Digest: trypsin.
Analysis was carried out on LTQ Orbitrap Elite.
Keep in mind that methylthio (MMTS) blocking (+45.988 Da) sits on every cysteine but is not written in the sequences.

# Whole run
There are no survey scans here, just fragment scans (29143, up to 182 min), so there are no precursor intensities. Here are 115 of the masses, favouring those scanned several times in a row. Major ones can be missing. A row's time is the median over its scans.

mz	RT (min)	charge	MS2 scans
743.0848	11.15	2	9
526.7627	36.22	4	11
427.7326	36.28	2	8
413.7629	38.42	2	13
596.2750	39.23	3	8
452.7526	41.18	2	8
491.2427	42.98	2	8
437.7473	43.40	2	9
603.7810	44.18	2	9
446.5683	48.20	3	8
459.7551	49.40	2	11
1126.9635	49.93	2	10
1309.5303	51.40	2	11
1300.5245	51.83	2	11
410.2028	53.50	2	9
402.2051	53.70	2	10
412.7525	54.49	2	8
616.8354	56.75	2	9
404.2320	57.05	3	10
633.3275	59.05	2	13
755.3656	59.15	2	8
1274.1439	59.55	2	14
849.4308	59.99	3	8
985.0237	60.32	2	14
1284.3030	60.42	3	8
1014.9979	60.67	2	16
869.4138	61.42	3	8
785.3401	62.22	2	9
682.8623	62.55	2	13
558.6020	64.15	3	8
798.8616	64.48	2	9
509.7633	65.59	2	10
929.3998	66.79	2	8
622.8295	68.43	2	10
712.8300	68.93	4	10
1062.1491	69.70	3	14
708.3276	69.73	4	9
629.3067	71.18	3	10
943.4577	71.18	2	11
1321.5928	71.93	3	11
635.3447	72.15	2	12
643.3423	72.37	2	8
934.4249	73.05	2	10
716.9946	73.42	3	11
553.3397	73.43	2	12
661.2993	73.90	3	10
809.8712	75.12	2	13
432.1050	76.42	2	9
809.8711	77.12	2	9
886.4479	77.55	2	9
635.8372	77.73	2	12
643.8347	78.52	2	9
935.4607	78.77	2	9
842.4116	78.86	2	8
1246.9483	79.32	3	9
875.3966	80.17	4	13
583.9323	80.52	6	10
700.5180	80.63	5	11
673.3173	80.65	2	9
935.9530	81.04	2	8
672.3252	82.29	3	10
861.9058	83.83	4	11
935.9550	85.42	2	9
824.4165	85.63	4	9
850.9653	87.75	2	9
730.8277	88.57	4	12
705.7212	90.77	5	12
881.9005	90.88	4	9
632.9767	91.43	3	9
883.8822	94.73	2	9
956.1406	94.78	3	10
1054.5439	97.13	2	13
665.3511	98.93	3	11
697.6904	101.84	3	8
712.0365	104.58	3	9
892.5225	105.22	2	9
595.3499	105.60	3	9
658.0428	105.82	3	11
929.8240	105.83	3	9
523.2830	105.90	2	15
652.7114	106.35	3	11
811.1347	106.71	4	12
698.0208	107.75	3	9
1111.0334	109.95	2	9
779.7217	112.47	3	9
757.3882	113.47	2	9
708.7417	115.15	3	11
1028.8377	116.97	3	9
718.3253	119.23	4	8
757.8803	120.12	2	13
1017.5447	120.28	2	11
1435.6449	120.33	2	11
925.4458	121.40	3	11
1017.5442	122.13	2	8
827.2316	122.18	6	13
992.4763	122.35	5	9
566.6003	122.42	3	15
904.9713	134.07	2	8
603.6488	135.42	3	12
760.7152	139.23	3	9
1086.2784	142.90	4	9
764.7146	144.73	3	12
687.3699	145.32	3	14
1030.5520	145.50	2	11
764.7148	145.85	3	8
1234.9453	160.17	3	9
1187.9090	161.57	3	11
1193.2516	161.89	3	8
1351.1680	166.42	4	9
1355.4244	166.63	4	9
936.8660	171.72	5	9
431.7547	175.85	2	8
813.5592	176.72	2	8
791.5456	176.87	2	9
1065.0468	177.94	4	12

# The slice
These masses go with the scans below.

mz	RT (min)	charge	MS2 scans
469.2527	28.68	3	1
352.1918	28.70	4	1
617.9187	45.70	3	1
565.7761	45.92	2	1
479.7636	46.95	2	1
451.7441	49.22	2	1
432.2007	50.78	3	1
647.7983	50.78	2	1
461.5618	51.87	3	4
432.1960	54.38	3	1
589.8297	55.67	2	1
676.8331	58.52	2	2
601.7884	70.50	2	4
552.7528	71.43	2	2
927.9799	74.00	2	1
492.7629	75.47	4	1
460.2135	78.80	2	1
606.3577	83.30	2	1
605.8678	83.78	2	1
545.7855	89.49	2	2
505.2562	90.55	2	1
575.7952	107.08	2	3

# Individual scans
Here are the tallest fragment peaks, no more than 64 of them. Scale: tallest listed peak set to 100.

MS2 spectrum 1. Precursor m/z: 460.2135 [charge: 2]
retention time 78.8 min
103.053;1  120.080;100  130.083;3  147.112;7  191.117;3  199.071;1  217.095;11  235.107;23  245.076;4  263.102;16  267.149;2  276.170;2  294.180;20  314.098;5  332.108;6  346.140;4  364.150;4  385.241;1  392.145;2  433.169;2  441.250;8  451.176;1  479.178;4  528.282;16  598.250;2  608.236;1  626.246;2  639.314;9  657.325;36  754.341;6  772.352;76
Suggested sequence: FDESFFK [0.99]
Assignments:
m/z 147.112: y1 +K
m/z 294.180: y2 +F
m/z 441.250: y3 +F
m/z 528.282: y4 +S
m/z 657.325: y5 +E
m/z 772.352: y6 +D
m/z 263.102: b2 +FD
m/z 392.145: b3 +E
m/z 479.178: b4 +S
m/z 626.246: b5 +F
m/z 276.170: y2-H2O
m/z 639.314: y5-H2O
m/z 754.341: y6-H2O
m/z 608.236: b5-H2O
m/z 235.107: a2
m/z 364.150: a3
m/z 598.250: a5
m/z 245.076: DE internal
m/z 314.098: DES-H2O internal
m/z 332.108: DES internal
m/z 120.080: Imm-F

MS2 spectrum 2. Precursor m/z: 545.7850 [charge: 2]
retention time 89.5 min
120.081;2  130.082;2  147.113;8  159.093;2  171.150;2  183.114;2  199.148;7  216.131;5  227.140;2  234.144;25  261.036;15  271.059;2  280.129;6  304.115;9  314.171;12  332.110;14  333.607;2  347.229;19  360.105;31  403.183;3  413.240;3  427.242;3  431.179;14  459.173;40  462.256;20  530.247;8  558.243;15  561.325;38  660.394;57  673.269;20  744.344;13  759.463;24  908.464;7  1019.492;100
Suggested sequence: VT[-18.0106]CVVVDISK [0.90]
Assignments:
m/z 147.113: y1 +K
m/z 234.144: y2 +S
m/z 347.229: y3 +I
m/z 462.256: y4 +D
m/z 561.325: y5 +V
m/z 660.394: y6 +V
m/z 759.463: y7 +V
m/z 908.464: y8 +C
m/z 183.114: b2 +VT[-18.0106]
m/z 332.110: b3 +C
m/z 431.179: b4 +V
m/z 530.247: b5 +V
m/z 744.344: b7 +VD
m/z 216.131: y2-H2O
m/z 304.115: a3
m/z 403.183: a4
m/z 314.171: VVD internal
m/z 413.240: VVVD internal

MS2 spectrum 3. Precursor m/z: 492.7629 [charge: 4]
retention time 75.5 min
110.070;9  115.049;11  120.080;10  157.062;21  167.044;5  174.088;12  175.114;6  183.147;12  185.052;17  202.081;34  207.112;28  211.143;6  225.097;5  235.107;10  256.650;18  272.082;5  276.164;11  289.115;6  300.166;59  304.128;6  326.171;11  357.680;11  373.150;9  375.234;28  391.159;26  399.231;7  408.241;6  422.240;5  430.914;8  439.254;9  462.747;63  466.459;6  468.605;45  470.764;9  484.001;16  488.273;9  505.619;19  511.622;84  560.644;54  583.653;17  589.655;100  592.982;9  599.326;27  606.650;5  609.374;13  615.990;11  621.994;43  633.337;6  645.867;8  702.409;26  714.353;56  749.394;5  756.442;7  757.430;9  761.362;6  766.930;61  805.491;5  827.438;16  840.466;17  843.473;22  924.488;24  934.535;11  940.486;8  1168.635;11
Suggested sequence: SNSFELRPLPIDSHVTR [0.99]
Assignments:
m/z 276.164: y2 +TR
m/z 375.234: y3 +V
m/z 256.650: y4++ +H
m/z 599.326: y5 +S
m/z 300.166: y5++
m/z 714.353: y6 +D
m/z 357.680: y6++
m/z 827.438: y7 +I
m/z 924.488: y8 +P
m/z 462.747: y8++
m/z 645.867: y11++ +RPL
m/z 430.914: y11+++
m/z 702.409: y12++ +L
m/z 468.605: y12+++
m/z 766.930: y13++ +E
m/z 511.622: y13+++
m/z 840.466: y14++ +F
m/z 560.644: y14+++
m/z 589.655: y15+++ +S
m/z 202.081: b2 +SN
m/z 289.115: b3 +S
m/z 174.088: a2
m/z 207.112: SF-CO internal
m/z 211.143: PL internal
m/z 225.097: SH internal
m/z 235.107: SF internal
m/z 326.171: PID internal
m/z 399.231: ELR internal
m/z 439.254: LPID internal
m/z 110.070: Imm-H
m/z 120.080: Imm-F

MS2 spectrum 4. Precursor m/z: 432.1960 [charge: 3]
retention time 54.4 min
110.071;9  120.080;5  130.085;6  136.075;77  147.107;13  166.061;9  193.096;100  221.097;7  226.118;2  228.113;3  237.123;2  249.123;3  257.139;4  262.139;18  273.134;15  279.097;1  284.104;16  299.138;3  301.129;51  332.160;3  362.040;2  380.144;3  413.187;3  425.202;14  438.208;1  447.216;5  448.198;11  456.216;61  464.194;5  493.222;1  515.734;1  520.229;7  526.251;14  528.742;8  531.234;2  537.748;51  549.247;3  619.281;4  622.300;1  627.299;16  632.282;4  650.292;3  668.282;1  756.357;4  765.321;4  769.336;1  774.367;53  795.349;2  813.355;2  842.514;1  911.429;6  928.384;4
Suggested sequence: GYYHFTTYDK [0.99]
Assignments:
m/z 262.139: y2 +DK
m/z 425.202: y3 +Y
m/z 526.251: y4 +T
m/z 627.299: y5 +T
m/z 774.367: y6 +F
m/z 911.429: y7 +H
m/z 456.216: y7++
m/z 537.748: y8++ +Y
m/z 619.281: y9++ +Y
m/z 413.187: y9+++
m/z 668.282: b5
m/z 769.336: b6 +T
m/z 130.085: y1-NH3
m/z 756.357: y6-H2O
m/z 447.216: y7-H2O++
m/z 528.742: y8-H2O++
m/z 193.096: a2
m/z 249.123: FT internal
m/z 273.134: YH-CO internal
m/z 279.097: YD internal
m/z 301.129: YH internal
m/z 380.144: TYD internal
m/z 448.198: YHF internal
m/z 464.194: YYH internal
m/z 549.247: YHFT internal
m/z 110.071: Imm-H
m/z 120.080: Imm-F
m/z 136.075: Imm-Y

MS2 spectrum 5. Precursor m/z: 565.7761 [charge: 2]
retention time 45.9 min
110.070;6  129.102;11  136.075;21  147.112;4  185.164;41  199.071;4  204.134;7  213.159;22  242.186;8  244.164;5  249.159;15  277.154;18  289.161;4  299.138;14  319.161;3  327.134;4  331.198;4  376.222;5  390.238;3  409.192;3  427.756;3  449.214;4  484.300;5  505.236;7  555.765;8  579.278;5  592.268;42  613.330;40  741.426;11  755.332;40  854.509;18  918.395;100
Suggested sequence: LVYYSSENR [0.99]
Assignments:
m/z 289.161: y2 +NR
m/z 505.236: y4 +SE
m/z 592.268: y5 +S
m/z 755.332: y6 +Y
m/z 918.395: y7 +Y
m/z 213.159: b2 +LV
m/z 376.222: b3 +Y
m/z 185.164: a2
m/z 299.138: YY-CO internal
m/z 327.134: YY internal
m/z 136.075: Imm-Y

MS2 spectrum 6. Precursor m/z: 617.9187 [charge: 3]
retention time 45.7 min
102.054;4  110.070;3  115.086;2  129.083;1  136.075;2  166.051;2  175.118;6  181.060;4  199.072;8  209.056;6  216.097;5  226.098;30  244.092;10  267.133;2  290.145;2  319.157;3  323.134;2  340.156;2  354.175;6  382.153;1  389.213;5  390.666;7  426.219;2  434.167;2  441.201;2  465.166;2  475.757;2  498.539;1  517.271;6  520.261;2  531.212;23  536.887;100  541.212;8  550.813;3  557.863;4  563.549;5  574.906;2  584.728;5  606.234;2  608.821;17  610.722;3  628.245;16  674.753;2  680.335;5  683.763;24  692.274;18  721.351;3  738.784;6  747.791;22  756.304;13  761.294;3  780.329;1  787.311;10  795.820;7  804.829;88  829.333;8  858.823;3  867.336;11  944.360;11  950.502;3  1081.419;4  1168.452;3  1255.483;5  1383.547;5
Suggested sequence: unidentified

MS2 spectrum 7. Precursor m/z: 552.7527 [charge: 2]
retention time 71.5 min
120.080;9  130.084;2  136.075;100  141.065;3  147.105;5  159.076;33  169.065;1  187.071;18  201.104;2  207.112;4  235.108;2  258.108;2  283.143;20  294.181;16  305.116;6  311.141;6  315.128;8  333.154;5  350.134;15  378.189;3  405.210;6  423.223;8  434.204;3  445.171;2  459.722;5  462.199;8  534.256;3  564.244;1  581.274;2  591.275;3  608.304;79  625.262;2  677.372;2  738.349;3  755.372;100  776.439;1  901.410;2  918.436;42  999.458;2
Suggested sequence: DAYFGQEFK [0.99]
Assignments:
m/z 294.181: y2 +FK
m/z 423.223: y3 +E
m/z 608.304: y5 +GQ
m/z 755.372: y6 +F
m/z 378.189: y6++
m/z 918.436: y7 +Y
m/z 459.722: y7++
m/z 187.071: b2 +DA
m/z 350.134: b3 +Y
m/z 405.210: y3-H2O
m/z 534.256: y4-NH3
m/z 591.275: y5-NH3
m/z 738.349: y6-NH3
m/z 901.410: y7-NH3
m/z 159.076: a2
m/z 207.112: AY-CO internal
m/z 235.108: AY internal
m/z 258.108: QE internal
m/z 283.143: YF-CO internal
m/z 311.141: YF internal
m/z 315.128: GQE internal
m/z 333.154: FGQ internal
m/z 462.199: FGQE internal
m/z 120.080: Imm-F
m/z 136.075: Imm-Y

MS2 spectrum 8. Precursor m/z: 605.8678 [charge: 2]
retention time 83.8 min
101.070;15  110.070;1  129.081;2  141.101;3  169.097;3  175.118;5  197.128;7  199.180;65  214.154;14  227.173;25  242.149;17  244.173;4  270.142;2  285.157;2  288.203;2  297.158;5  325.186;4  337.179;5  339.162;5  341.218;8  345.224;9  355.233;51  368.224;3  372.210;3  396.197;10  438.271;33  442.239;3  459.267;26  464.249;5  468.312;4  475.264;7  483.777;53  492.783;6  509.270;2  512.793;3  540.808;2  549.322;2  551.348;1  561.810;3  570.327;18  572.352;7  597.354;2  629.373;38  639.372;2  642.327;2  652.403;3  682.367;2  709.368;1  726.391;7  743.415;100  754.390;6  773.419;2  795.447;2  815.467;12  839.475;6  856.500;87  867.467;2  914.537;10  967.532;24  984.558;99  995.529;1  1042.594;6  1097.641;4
Suggested sequence: LIQINGINGLR [0.99]
Assignments:
m/z 175.118: y1 +R
m/z 288.203: y2 +L
m/z 345.224: y3 +G
m/z 459.267: y4 +N
m/z 572.352: y5 +I
m/z 629.373: y6 +G
m/z 743.415: y7 +N
m/z 372.210: y7++
m/z 856.500: y8 +I
m/z 984.558: y9 +Q
m/z 492.783: y9++
m/z 1097.641: y10 +I
m/z 549.322: y10++
m/z 227.173: b2 +LI
m/z 355.233: b3 +Q
m/z 442.239: y4-NH3
m/z 726.391: y7-NH3
m/z 839.475: y8-NH3
m/z 967.532: y9-NH3
m/z 540.808: y10-NH3++
m/z 199.180: a2
m/z 597.354: precursor-NH3++
m/z 214.154: IQ-CO internal
m/z 242.149: IQ internal
m/z 285.157: ING internal
m/z 101.070: Imm-Q

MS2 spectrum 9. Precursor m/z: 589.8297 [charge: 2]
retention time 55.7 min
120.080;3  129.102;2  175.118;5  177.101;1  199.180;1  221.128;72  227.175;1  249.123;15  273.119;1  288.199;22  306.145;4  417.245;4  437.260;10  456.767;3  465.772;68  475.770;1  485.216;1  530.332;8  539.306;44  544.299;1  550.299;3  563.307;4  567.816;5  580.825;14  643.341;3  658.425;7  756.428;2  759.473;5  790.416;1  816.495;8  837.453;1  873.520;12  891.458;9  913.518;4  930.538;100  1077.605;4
Suggested sequence: TFGAGTKLDLR [0.98]
Assignments:
m/z 175.118: y1 +R
m/z 873.520: y8
m/z 437.260: y8++
m/z 930.538: y9 +G
m/z 465.772: y9++
m/z 1077.605: y10 +F
m/z 539.306: y10++
m/z 249.123: b2 +TF
m/z 306.145: b3 +G
m/z 891.458: b9
m/z 913.518: y9-NH3
m/z 456.767: y9-H2O++
m/z 221.128: a2
m/z 580.825: precursor-H2O++
m/z 120.080: Imm-F

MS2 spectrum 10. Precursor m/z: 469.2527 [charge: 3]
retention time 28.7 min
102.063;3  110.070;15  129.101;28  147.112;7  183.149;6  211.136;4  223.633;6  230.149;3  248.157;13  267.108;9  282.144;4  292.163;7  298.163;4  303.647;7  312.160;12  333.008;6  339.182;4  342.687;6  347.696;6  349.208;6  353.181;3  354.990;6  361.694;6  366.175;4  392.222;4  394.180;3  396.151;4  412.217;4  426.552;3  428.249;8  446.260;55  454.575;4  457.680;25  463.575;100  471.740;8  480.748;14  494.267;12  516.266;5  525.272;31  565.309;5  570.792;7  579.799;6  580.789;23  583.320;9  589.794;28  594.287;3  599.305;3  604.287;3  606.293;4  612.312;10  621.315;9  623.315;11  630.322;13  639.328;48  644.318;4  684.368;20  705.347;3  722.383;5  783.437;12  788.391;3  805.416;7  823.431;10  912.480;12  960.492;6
Suggested sequence: KVEHEVTHPTTK [0.99]
Assignments:
m/z 147.112: y1 +K
m/z 248.157: y2 +T
m/z 349.208: y3 +T
m/z 446.260: y4 +P
m/z 223.633: y4++
m/z 583.320: y5 +H
m/z 292.163: y5++
m/z 684.368: y6 +T
m/z 342.687: y6++
m/z 783.437: y7 +V
m/z 392.222: y7++
m/z 912.480: y8 +E
m/z 525.272: y9++ +H
m/z 589.794: y10++ +E
m/z 639.328: y11++ +V
m/z 426.552: y11+++
m/z 494.267: b4
m/z 623.315: b5 +E
m/z 312.160: b5++
m/z 722.383: b6 +V
m/z 361.694: b6++
m/z 823.431: b7 +T
m/z 412.217: b7++
m/z 960.492: b8 +H
m/z 480.748: b8++
m/z 579.799: b10++ +PT
m/z 630.322: b11++ +T
m/z 129.101: y1-H2O
m/z 230.149: y2-H2O
m/z 428.249: y4-H2O
m/z 565.309: y5-H2O
m/z 516.266: y9-H2O++
m/z 580.789: y10-H2O++
m/z 606.293: b5-NH3
m/z 303.647: b5-NH3++
m/z 353.181: b6-NH3++
m/z 805.416: b7-H2O
m/z 471.740: b8-H2O++
m/z 570.792: b10-H2O++
m/z 621.315: b11-H2O++
m/z 463.575: precursor-NH3+++
m/z 267.108: EH internal
m/z 366.175: VEH internal
m/z 396.151: EHE internal
m/z 110.070: Imm-H

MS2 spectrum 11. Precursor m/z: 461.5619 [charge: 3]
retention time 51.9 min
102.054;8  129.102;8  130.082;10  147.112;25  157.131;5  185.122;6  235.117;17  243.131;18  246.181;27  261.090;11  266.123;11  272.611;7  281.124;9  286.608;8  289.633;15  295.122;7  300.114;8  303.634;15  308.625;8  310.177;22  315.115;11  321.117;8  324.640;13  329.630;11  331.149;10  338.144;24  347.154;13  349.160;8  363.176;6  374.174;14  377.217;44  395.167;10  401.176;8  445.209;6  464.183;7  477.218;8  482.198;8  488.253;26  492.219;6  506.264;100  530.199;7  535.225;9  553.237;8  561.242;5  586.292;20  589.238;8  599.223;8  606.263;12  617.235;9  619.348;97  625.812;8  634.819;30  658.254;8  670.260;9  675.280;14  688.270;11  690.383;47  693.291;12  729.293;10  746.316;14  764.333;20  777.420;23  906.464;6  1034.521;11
Suggested sequence: SGSMSGEKIEMVK [0.70]; else another sequence or form [0.30]
Assignments:
m/z 147.112: y1 +K
m/z 246.181: y2 +V
m/z 377.217: y3 +M
m/z 506.264: y4 +E
m/z 619.348: y5 +I
m/z 310.177: y5++
m/z 129.102: y1-H2O
m/z 488.253: y4-H2O
m/z 746.316: b8-H2O
m/z 374.174: IEM internal
m/z 102.054: Imm-E

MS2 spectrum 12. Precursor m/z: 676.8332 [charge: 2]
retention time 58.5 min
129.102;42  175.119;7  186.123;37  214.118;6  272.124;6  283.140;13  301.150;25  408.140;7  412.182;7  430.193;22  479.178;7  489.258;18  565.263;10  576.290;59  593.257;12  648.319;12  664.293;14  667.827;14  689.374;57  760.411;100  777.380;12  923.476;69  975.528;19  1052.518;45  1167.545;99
Suggested sequence: GKDEYAISGWAR [0.99]
Assignments:
m/z 175.119: y1 +R
m/z 489.258: y4 +GWA
m/z 576.290: y5 +S
m/z 689.374: y6 +I
m/z 760.411: y7 +A
m/z 923.476: y8 +Y
m/z 1052.518: y9 +E
m/z 1167.545: y10 +D
m/z 648.319: y11++ +K
m/z 186.123: b2 +GK
m/z 301.150: b3 +D
m/z 430.193: b4 +E
m/z 593.257: b5 +Y
m/z 664.293: b6 +A
m/z 777.380: b7 +I
m/z 283.140: b3-H2O
m/z 412.182: b4-H2O
m/z 565.263: a5
m/z 667.827: precursor-H2O++
m/z 408.140: DEY internal
m/z 479.178: DEYA internal

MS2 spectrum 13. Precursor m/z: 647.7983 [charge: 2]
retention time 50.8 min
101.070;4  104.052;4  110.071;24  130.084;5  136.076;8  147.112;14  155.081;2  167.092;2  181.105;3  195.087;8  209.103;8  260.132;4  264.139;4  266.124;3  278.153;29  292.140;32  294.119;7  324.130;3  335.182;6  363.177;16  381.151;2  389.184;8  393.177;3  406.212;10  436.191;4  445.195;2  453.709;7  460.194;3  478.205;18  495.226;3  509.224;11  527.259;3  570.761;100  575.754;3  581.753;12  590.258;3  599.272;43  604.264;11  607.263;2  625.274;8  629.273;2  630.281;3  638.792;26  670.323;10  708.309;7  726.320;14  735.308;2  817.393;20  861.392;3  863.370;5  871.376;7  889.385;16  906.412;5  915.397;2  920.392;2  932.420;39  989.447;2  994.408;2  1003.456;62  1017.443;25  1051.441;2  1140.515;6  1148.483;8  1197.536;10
Suggested sequence: PGHADFTYQMK [0.99]
Assignments:
m/z 147.112: y1 +K
m/z 278.153: y2 +M
m/z 406.212: y3 +Q
m/z 670.323: y5 +TY
m/z 817.393: y6 +F
m/z 932.420: y7 +D
m/z 1003.456: y8 +A
m/z 1140.515: y9 +H
m/z 570.761: y9++
m/z 1197.536: y10 +G
m/z 599.272: y10++
m/z 155.081: b2 +PG
m/z 292.140: b3 +H
m/z 363.177: b4 +A
m/z 478.205: b5 +D
m/z 625.274: b6 +F
m/z 726.320: b7 +T
m/z 889.385: b8 +Y
m/z 445.195: b8++
m/z 1017.443: b9 +Q
m/z 509.224: b9++
m/z 1148.483: b10 +M
m/z 130.084: y1-NH3
m/z 389.184: y3-NH3
m/z 915.397: y7-NH3
m/z 460.194: b5-H2O
m/z 607.263: b6-H2O
m/z 708.309: b7-H2O
m/z 871.376: b8-H2O
m/z 436.191: b8-H2O++
m/z 335.182: a4
m/z 861.392: a8
m/z 989.447: a9
m/z 638.792: precursor-H2O++
m/z 167.092: GH-CO internal
m/z 195.087: GH internal
m/z 209.103: HA internal
m/z 266.124: GHA internal
m/z 324.130: HAD internal
m/z 381.151: GHAD internal
m/z 393.177: TYQ internal
m/z 101.070: Imm-Q
m/z 104.052: Imm-M
m/z 110.071: Imm-H
m/z 136.076: Imm-Y

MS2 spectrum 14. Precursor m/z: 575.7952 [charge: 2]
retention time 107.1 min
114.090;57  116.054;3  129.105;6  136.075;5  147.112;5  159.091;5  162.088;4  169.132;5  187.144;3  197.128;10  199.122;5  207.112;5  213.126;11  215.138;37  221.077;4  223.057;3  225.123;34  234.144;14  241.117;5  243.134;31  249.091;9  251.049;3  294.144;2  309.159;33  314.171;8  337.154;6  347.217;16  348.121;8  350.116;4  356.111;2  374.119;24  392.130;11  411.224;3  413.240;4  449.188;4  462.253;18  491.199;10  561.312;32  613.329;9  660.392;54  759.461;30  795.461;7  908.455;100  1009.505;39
Against scan 2, the neutral mass is about 60.02 Da heavier. Shared peaks include scan 2's y1, y2, y4, y6, y7 and y8. Moved by the same mass: that scan's b2 to 243.134, b3 to 392.130, b4 to 491.199.
Suggested sequence: [+42.0106]-VTCVVVDISK [0.80]; else another sequence or form [0.20]
Assignments:
m/z 147.112: y1 +K
m/z 234.144: y2 +S
m/z 462.253: y4 +DI
m/z 660.392: y6 +VV
m/z 759.461: y7 +V
m/z 908.455: y8 +C
m/z 1009.505: y9 +T
m/z 243.134: b2 +[+42.0106]-VT
m/z 392.130: b3 +C
m/z 491.199: b4 +V
m/z 225.123: b2-H2O
m/z 374.119: b3-H2O
m/z 114.090: a1
m/z 215.138: a2
m/z 223.057: TC-CO internal
m/z 251.049: TC internal
m/z 314.171: VVD internal
m/z 413.240: VVVD internal
m/z 449.188: TCVV internal

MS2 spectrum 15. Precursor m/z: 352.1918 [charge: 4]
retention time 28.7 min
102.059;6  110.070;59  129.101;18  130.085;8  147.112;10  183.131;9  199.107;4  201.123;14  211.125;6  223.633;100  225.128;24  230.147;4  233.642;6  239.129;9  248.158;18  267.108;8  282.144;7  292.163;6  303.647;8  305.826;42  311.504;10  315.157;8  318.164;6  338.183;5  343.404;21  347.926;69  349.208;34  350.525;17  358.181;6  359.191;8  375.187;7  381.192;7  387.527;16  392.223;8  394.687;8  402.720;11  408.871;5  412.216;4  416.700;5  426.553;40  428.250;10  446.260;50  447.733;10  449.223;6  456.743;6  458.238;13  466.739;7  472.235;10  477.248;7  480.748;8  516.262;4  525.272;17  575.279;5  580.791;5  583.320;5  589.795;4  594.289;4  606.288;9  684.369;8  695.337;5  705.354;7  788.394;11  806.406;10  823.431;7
The same neutral mass as scan 10, at another charge and at about the same time. Recurring here: scan 10's y4++, y5, y5++, y6, y7++, y9++, y10++ and y11+++.
Suggested sequence: KVEHEVTHPTTK [0.99]
Assignments:
m/z 147.112: y1 +K
m/z 248.158: y2 +T
m/z 349.208: y3 +T
m/z 446.260: y4 +P
m/z 223.633: y4++
m/z 583.320: y5 +H
m/z 292.163: y5++
m/z 684.369: y6 +T
m/z 392.223: y7++ +V
m/z 456.743: y8++ +E
m/z 525.272: y9++ +H
m/z 589.795: y10++ +E
m/z 426.553: y11+++ +V
m/z 823.431: b7
m/z 412.216: b7++
m/z 480.748: b8++ +H
m/z 129.101: y1-H2O
m/z 130.085: y1-NH3
m/z 230.147: y2-H2O
m/z 428.250: y4-H2O
m/z 447.733: y8-H2O++
m/z 516.262: y9-H2O++
m/z 580.791: y10-H2O++
m/z 477.248: b4-NH3
m/z 239.129: b4-NH3++
m/z 606.288: b5-NH3
m/z 303.647: b5-NH3++
m/z 705.354: b6-NH3
m/z 806.406: b7-NH3
m/z 472.235: b8-NH3++
m/z 199.107: PT internal
m/z 201.123: VT internal
m/z 267.108: EH internal
m/z 338.183: VTH internal
m/z 110.070: Imm-H

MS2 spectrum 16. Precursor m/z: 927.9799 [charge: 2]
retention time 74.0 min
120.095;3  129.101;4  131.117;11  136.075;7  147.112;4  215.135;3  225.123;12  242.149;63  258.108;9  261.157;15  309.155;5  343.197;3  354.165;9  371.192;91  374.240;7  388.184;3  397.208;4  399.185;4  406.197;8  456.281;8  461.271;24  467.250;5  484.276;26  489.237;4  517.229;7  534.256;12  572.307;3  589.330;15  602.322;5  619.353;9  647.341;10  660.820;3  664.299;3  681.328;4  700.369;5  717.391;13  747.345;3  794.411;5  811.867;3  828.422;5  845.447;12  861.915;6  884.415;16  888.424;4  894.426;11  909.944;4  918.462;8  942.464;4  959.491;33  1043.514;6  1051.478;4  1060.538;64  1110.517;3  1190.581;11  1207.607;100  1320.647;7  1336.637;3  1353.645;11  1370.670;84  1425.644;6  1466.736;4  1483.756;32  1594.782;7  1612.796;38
Suggested sequence: LQELYFTNQQQSLNK selected as M+1 [0.90]
Assignments:
m/z 147.112: y1 +K
m/z 261.157: y2 +N
m/z 374.240: y3 +L
m/z 461.271: y4 +S
m/z 589.330: y5 +Q
m/z 717.391: y6 +Q
m/z 845.447: y7 +Q
m/z 959.491: y8 +N
m/z 1060.538: y9 +T
m/z 1207.607: y10 +F
m/z 1370.670: y11 +Y
m/z 1483.756: y12 +L
m/z 1612.796: y13 +E
m/z 242.149: b2 +LQ
m/z 371.192: b3 +E
m/z 484.276: b4 +L
m/z 647.341: b5 +Y
m/z 794.411: b6 +F
m/z 129.101: y1-H2O
m/z 572.307: y5-NH3
m/z 700.369: y6-NH3
m/z 828.422: y7-NH3
m/z 942.464: y8-NH3
m/z 1043.514: y9-NH3
m/z 1190.581: y10-NH3
m/z 1353.645: y11-NH3
m/z 1466.736: y12-NH3
m/z 1594.782: y13-H2O
m/z 225.123: b2-NH3
m/z 354.165: b3-NH3
m/z 467.250: b4-NH3
m/z 343.197: a3
m/z 456.281: a4
m/z 918.462: precursor-H2O++
m/z 258.108: QE internal
m/z 388.184: ELY-H2O internal
m/z 406.197: ELY internal
m/z 534.256: QELY internal
m/z 136.075: Imm-Y

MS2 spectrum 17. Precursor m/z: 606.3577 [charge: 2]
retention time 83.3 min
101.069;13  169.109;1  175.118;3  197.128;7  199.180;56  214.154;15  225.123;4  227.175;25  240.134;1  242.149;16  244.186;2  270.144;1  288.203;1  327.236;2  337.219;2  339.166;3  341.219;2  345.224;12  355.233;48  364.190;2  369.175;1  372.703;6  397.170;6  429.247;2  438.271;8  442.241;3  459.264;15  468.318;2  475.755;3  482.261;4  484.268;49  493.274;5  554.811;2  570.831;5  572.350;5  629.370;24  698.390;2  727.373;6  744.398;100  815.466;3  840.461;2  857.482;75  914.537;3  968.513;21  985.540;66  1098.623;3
Relative to scan 8, this peptide measures about 0.98 Da heavier. Shared peaks include that scan's b2, b3, y1, y2, y3, y4, y5 and y6. Moved by the same mass, divided by the ion's charge: that scan's y7 to 744.398, y7++ to 372.703, y8 to 857.482, y9 to 985.540, y9++ to 493.274.
Suggested sequence: LIQIN[+0.9840]GINGLR [0.99]
Assignments:
m/z 175.118: y1 +R
m/z 288.203: y2 +L
m/z 345.224: y3 +G
m/z 459.264: y4 +N
m/z 572.350: y5 +I
m/z 629.370: y6 +G
m/z 744.398: y7 +N[+0.9840]
m/z 372.703: y7++
m/z 857.482: y8 +I
m/z 429.247: y8++
m/z 985.540: y9 +Q
m/z 493.274: y9++
m/z 1098.623: y10 +I
m/z 227.175: b2 +LI
m/z 355.233: b3 +Q
m/z 468.318: b4 +I
m/z 442.241: y4-NH3
m/z 727.373: y7-NH3
m/z 364.190: y7-NH3++
m/z 840.461: y8-NH3
m/z 968.513: y9-NH3
m/z 337.219: b3-H2O
m/z 199.180: a2
m/z 327.236: a3
m/z 214.154: IQ-CO internal
m/z 242.149: IQ internal

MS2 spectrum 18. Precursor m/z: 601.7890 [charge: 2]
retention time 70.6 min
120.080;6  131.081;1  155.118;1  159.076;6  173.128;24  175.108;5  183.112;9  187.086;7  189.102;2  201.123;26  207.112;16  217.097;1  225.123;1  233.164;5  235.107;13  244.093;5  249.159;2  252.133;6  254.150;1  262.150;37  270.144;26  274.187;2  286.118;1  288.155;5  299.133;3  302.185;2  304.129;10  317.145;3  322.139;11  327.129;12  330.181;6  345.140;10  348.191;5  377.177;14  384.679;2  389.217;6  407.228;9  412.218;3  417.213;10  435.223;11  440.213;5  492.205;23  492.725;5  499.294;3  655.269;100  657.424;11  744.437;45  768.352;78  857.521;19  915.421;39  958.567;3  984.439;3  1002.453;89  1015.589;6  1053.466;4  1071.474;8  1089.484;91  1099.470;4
Suggested sequence: ISSFLYDDSR [0.99]
Assignments:
m/z 262.150: y2 +SR
m/z 377.177: y3 +D
m/z 492.205: y4 +D
m/z 655.269: y5 +Y
m/z 768.352: y6 +L
m/z 384.679: y6++
m/z 915.421: y7 +F
m/z 1002.453: y8 +S
m/z 1089.484: y9 +S
m/z 201.123: b2 +IS
m/z 288.155: b3 +S
m/z 435.223: b4 +F
m/z 984.439: y8-H2O
m/z 492.725: y8-H2O++
m/z 1071.474: y9-H2O
m/z 183.112: b2-H2O
m/z 270.144: b3-H2O
m/z 417.213: b4-H2O
m/z 173.128: a2
m/z 407.228: a4
m/z 207.112: SF-CO internal
m/z 217.097: SF-H2O internal
m/z 235.107: SF internal
m/z 304.129: SSF-H2O internal
m/z 322.139: SSF internal
m/z 330.181: SFL-H2O internal
m/z 348.191: SFL internal
m/z 120.080: Imm-F

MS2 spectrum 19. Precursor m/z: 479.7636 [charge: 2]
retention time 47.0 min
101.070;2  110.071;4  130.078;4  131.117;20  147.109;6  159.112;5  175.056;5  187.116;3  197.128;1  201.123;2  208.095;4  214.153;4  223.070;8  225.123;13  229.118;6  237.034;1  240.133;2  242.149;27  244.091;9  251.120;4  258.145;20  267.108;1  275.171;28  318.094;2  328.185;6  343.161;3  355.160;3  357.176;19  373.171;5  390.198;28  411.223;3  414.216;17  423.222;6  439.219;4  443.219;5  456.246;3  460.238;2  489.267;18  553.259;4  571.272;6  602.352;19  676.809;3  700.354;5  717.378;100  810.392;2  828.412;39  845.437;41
Suggested sequence: IQDLVDQK [0.99]
Assignments:
m/z 275.171: y2 +QK
m/z 390.198: y3 +D
m/z 489.267: y4 +V
m/z 602.352: y5 +L
m/z 717.378: y6 +D
m/z 845.437: y7 +Q
m/z 423.222: y7++
m/z 242.149: b2 +IQ
m/z 357.176: b3 +D
m/z 258.145: y2-NH3
m/z 373.171: y3-NH3
m/z 700.354: y6-NH3
m/z 828.412: y7-NH3
m/z 414.216: y7-H2O++
m/z 225.123: b2-NH3
m/z 214.153: a2
m/z 201.123: DL-CO internal
m/z 229.118: DL internal
m/z 244.091: QD internal
m/z 328.185: DLV internal
m/z 343.161: VDQ internal
m/z 456.246: QDLV internal
m/z 101.070: Imm-Q

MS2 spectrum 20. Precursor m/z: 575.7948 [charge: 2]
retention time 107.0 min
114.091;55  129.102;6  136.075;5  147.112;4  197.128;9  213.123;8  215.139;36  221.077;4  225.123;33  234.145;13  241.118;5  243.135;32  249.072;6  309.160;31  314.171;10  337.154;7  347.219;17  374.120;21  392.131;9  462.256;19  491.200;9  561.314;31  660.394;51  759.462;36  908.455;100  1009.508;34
Compared with scan 2, this peptide measures about 60.02 Da heavier. Recurring here: that scan's y1, y2, y4, y6, y7 and y8. Moved by the same mass: scan 2's b2 to 243.135, b3 to 392.131, b4 to 491.200.
Suggested sequence: [+42.0106]-VTCVVVDISK [0.85]; else another sequence or form [0.15]
Assignments:
m/z 147.112: y1 +K
m/z 234.145: y2 +S
m/z 462.256: y4 +DI
m/z 660.394: y6 +VV
m/z 759.462: y7 +V
m/z 908.455: y8 +C
m/z 1009.508: y9 +T
m/z 243.135: b2 +[+42.0106]-VT
m/z 392.131: b3 +C
m/z 491.200: b4 +V
m/z 129.102: y1-H2O
m/z 225.123: b2-H2O
m/z 374.120: b3-H2O
m/z 114.091: a1
m/z 215.139: a2
m/z 221.077: CV-CO internal
m/z 249.072: CV internal
m/z 314.171: VVD internal

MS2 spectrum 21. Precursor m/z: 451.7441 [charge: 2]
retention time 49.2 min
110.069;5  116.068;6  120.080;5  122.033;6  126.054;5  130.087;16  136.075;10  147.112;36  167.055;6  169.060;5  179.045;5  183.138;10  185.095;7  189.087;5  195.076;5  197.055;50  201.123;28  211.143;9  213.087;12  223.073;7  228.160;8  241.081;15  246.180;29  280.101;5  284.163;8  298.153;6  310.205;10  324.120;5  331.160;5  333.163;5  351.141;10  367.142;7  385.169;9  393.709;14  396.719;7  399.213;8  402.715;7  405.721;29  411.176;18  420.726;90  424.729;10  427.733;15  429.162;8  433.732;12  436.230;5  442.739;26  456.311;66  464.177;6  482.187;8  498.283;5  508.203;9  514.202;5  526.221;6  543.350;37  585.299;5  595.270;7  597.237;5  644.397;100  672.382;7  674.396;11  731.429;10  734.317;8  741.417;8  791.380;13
Suggested sequence: unidentified

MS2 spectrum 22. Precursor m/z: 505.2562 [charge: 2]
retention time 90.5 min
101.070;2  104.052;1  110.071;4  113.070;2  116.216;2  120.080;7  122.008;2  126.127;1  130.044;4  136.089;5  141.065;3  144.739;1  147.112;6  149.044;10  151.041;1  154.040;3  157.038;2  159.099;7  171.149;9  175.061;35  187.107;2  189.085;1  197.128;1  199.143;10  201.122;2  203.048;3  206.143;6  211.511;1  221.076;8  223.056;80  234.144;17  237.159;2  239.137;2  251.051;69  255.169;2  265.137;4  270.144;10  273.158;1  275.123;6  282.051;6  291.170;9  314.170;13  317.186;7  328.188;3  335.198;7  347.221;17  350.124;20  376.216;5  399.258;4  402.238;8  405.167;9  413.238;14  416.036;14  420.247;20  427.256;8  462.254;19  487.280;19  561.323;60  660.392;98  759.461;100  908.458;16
Against scan 2, the neutral mass is about 81.06 Da lighter. Shared peaks include scan 2's y1, y2, y4, y5, y6, y7 and y8. Moved by the same mass: that scan's b3 to 251.051 (b2 here), b4 to 350.124 (b3 here).
Suggested sequence: TCVVVDISK [0.99]
Assignments:
m/z 147.112: y1 +K
m/z 234.144: y2 +S
m/z 462.254: y4 +DI
m/z 561.323: y5 +V
m/z 660.392: y6 +V
m/z 759.461: y7 +V
m/z 908.458: y8 +C
m/z 251.051: b2 +TC
m/z 350.124: b3 +V
m/z 223.056: a2
m/z 171.149: VV-CO internal
m/z 199.143: VV internal
m/z 201.122: IS internal
m/z 314.170: VVD internal
m/z 328.188: VDI internal
m/z 413.238: VVVD internal
m/z 427.256: VVDI internal

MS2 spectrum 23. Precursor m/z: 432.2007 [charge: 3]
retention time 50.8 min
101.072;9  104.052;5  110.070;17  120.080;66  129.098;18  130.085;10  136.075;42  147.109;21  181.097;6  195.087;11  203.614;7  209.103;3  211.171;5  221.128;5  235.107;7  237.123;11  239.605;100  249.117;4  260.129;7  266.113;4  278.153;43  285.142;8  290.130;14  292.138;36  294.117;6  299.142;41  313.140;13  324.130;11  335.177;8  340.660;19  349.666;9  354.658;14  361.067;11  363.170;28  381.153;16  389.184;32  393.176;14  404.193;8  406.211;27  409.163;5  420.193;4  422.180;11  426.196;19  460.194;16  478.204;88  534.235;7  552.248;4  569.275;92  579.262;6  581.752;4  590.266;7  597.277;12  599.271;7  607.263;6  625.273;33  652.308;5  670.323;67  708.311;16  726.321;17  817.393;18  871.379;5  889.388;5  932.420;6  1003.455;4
Same neutral mass as scan 13, at another charge and at about the same time. Shared peaks include that scan's b8, y2, y3, y5, y6, y7, y8 and y10++.
Suggested sequence: PGHADFTYQMK [0.99]
Assignments:
m/z 278.153: y2 +MK
m/z 406.211: y3 +Q
m/z 569.275: y4 +Y
m/z 285.142: y4++
m/z 670.323: y5 +T
m/z 817.393: y6 +F
m/z 932.420: y7 +D
m/z 1003.455: y8 +A
m/z 599.271: y10++ +GH
m/z 292.138: b3 +PGH
m/z 478.204: b5 +AD
m/z 239.605: b5++
m/z 625.273: b6 +F
m/z 313.140: b6++
m/z 726.321: b7 +T
m/z 889.388: b8 +Y
m/z 130.085: y1-NH3
m/z 389.184: y3-NH3
m/z 552.248: y4-NH3
m/z 652.308: y5-H2O
m/z 590.266: y10-H2O++
m/z 460.194: b5-H2O
m/z 607.263: b6-H2O
m/z 708.311: b7-H2O
m/z 354.658: b7-H2O++
m/z 871.379: b8-H2O
m/z 597.277: a6
m/z 426.196: precursor-H2O+++
m/z 195.087: GH internal
m/z 209.103: HA internal
m/z 324.130: HAD internal
m/z 381.153: GHAD internal
m/z 393.176: TYQ internal
m/z 101.072: Imm-Q
m/z 104.052: Imm-M
m/z 110.070: Imm-H
m/z 120.080: Imm-F
m/z 136.075: Imm-Y

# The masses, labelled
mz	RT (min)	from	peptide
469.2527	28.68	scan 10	KVEHEVTHPTTK
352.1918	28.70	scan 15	KVEHEVTHPTTK
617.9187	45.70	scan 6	unassigned
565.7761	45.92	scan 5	LVYYSSENR
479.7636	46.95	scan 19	IQDLVDQK
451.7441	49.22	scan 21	unassigned
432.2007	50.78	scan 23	PGHADFTYQMK
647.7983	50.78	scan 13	PGHADFTYQMK
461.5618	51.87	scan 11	SGSMSGEKIEMVK (uncertain)
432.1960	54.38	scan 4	GYYHFTTYDK
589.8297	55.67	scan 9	TFGAGTKLDLR
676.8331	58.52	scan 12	GKDEYAISGWAR
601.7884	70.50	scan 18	ISSFLYDDSR
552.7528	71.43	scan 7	DAYFGQEFK
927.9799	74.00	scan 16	LQELYFTNQQQSLNK selected as M+1
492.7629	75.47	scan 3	SNSFELRPLPIDSHVTR
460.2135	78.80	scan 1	FDESFFK
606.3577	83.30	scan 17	LIQIN[+0.9840]GINGLR
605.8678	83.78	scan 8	LIQINGINGLR
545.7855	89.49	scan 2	VT[-18.0106]CVVVDISK
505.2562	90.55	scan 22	TCVVVDISK
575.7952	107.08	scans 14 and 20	[+42.0106]-VTCVVVDISK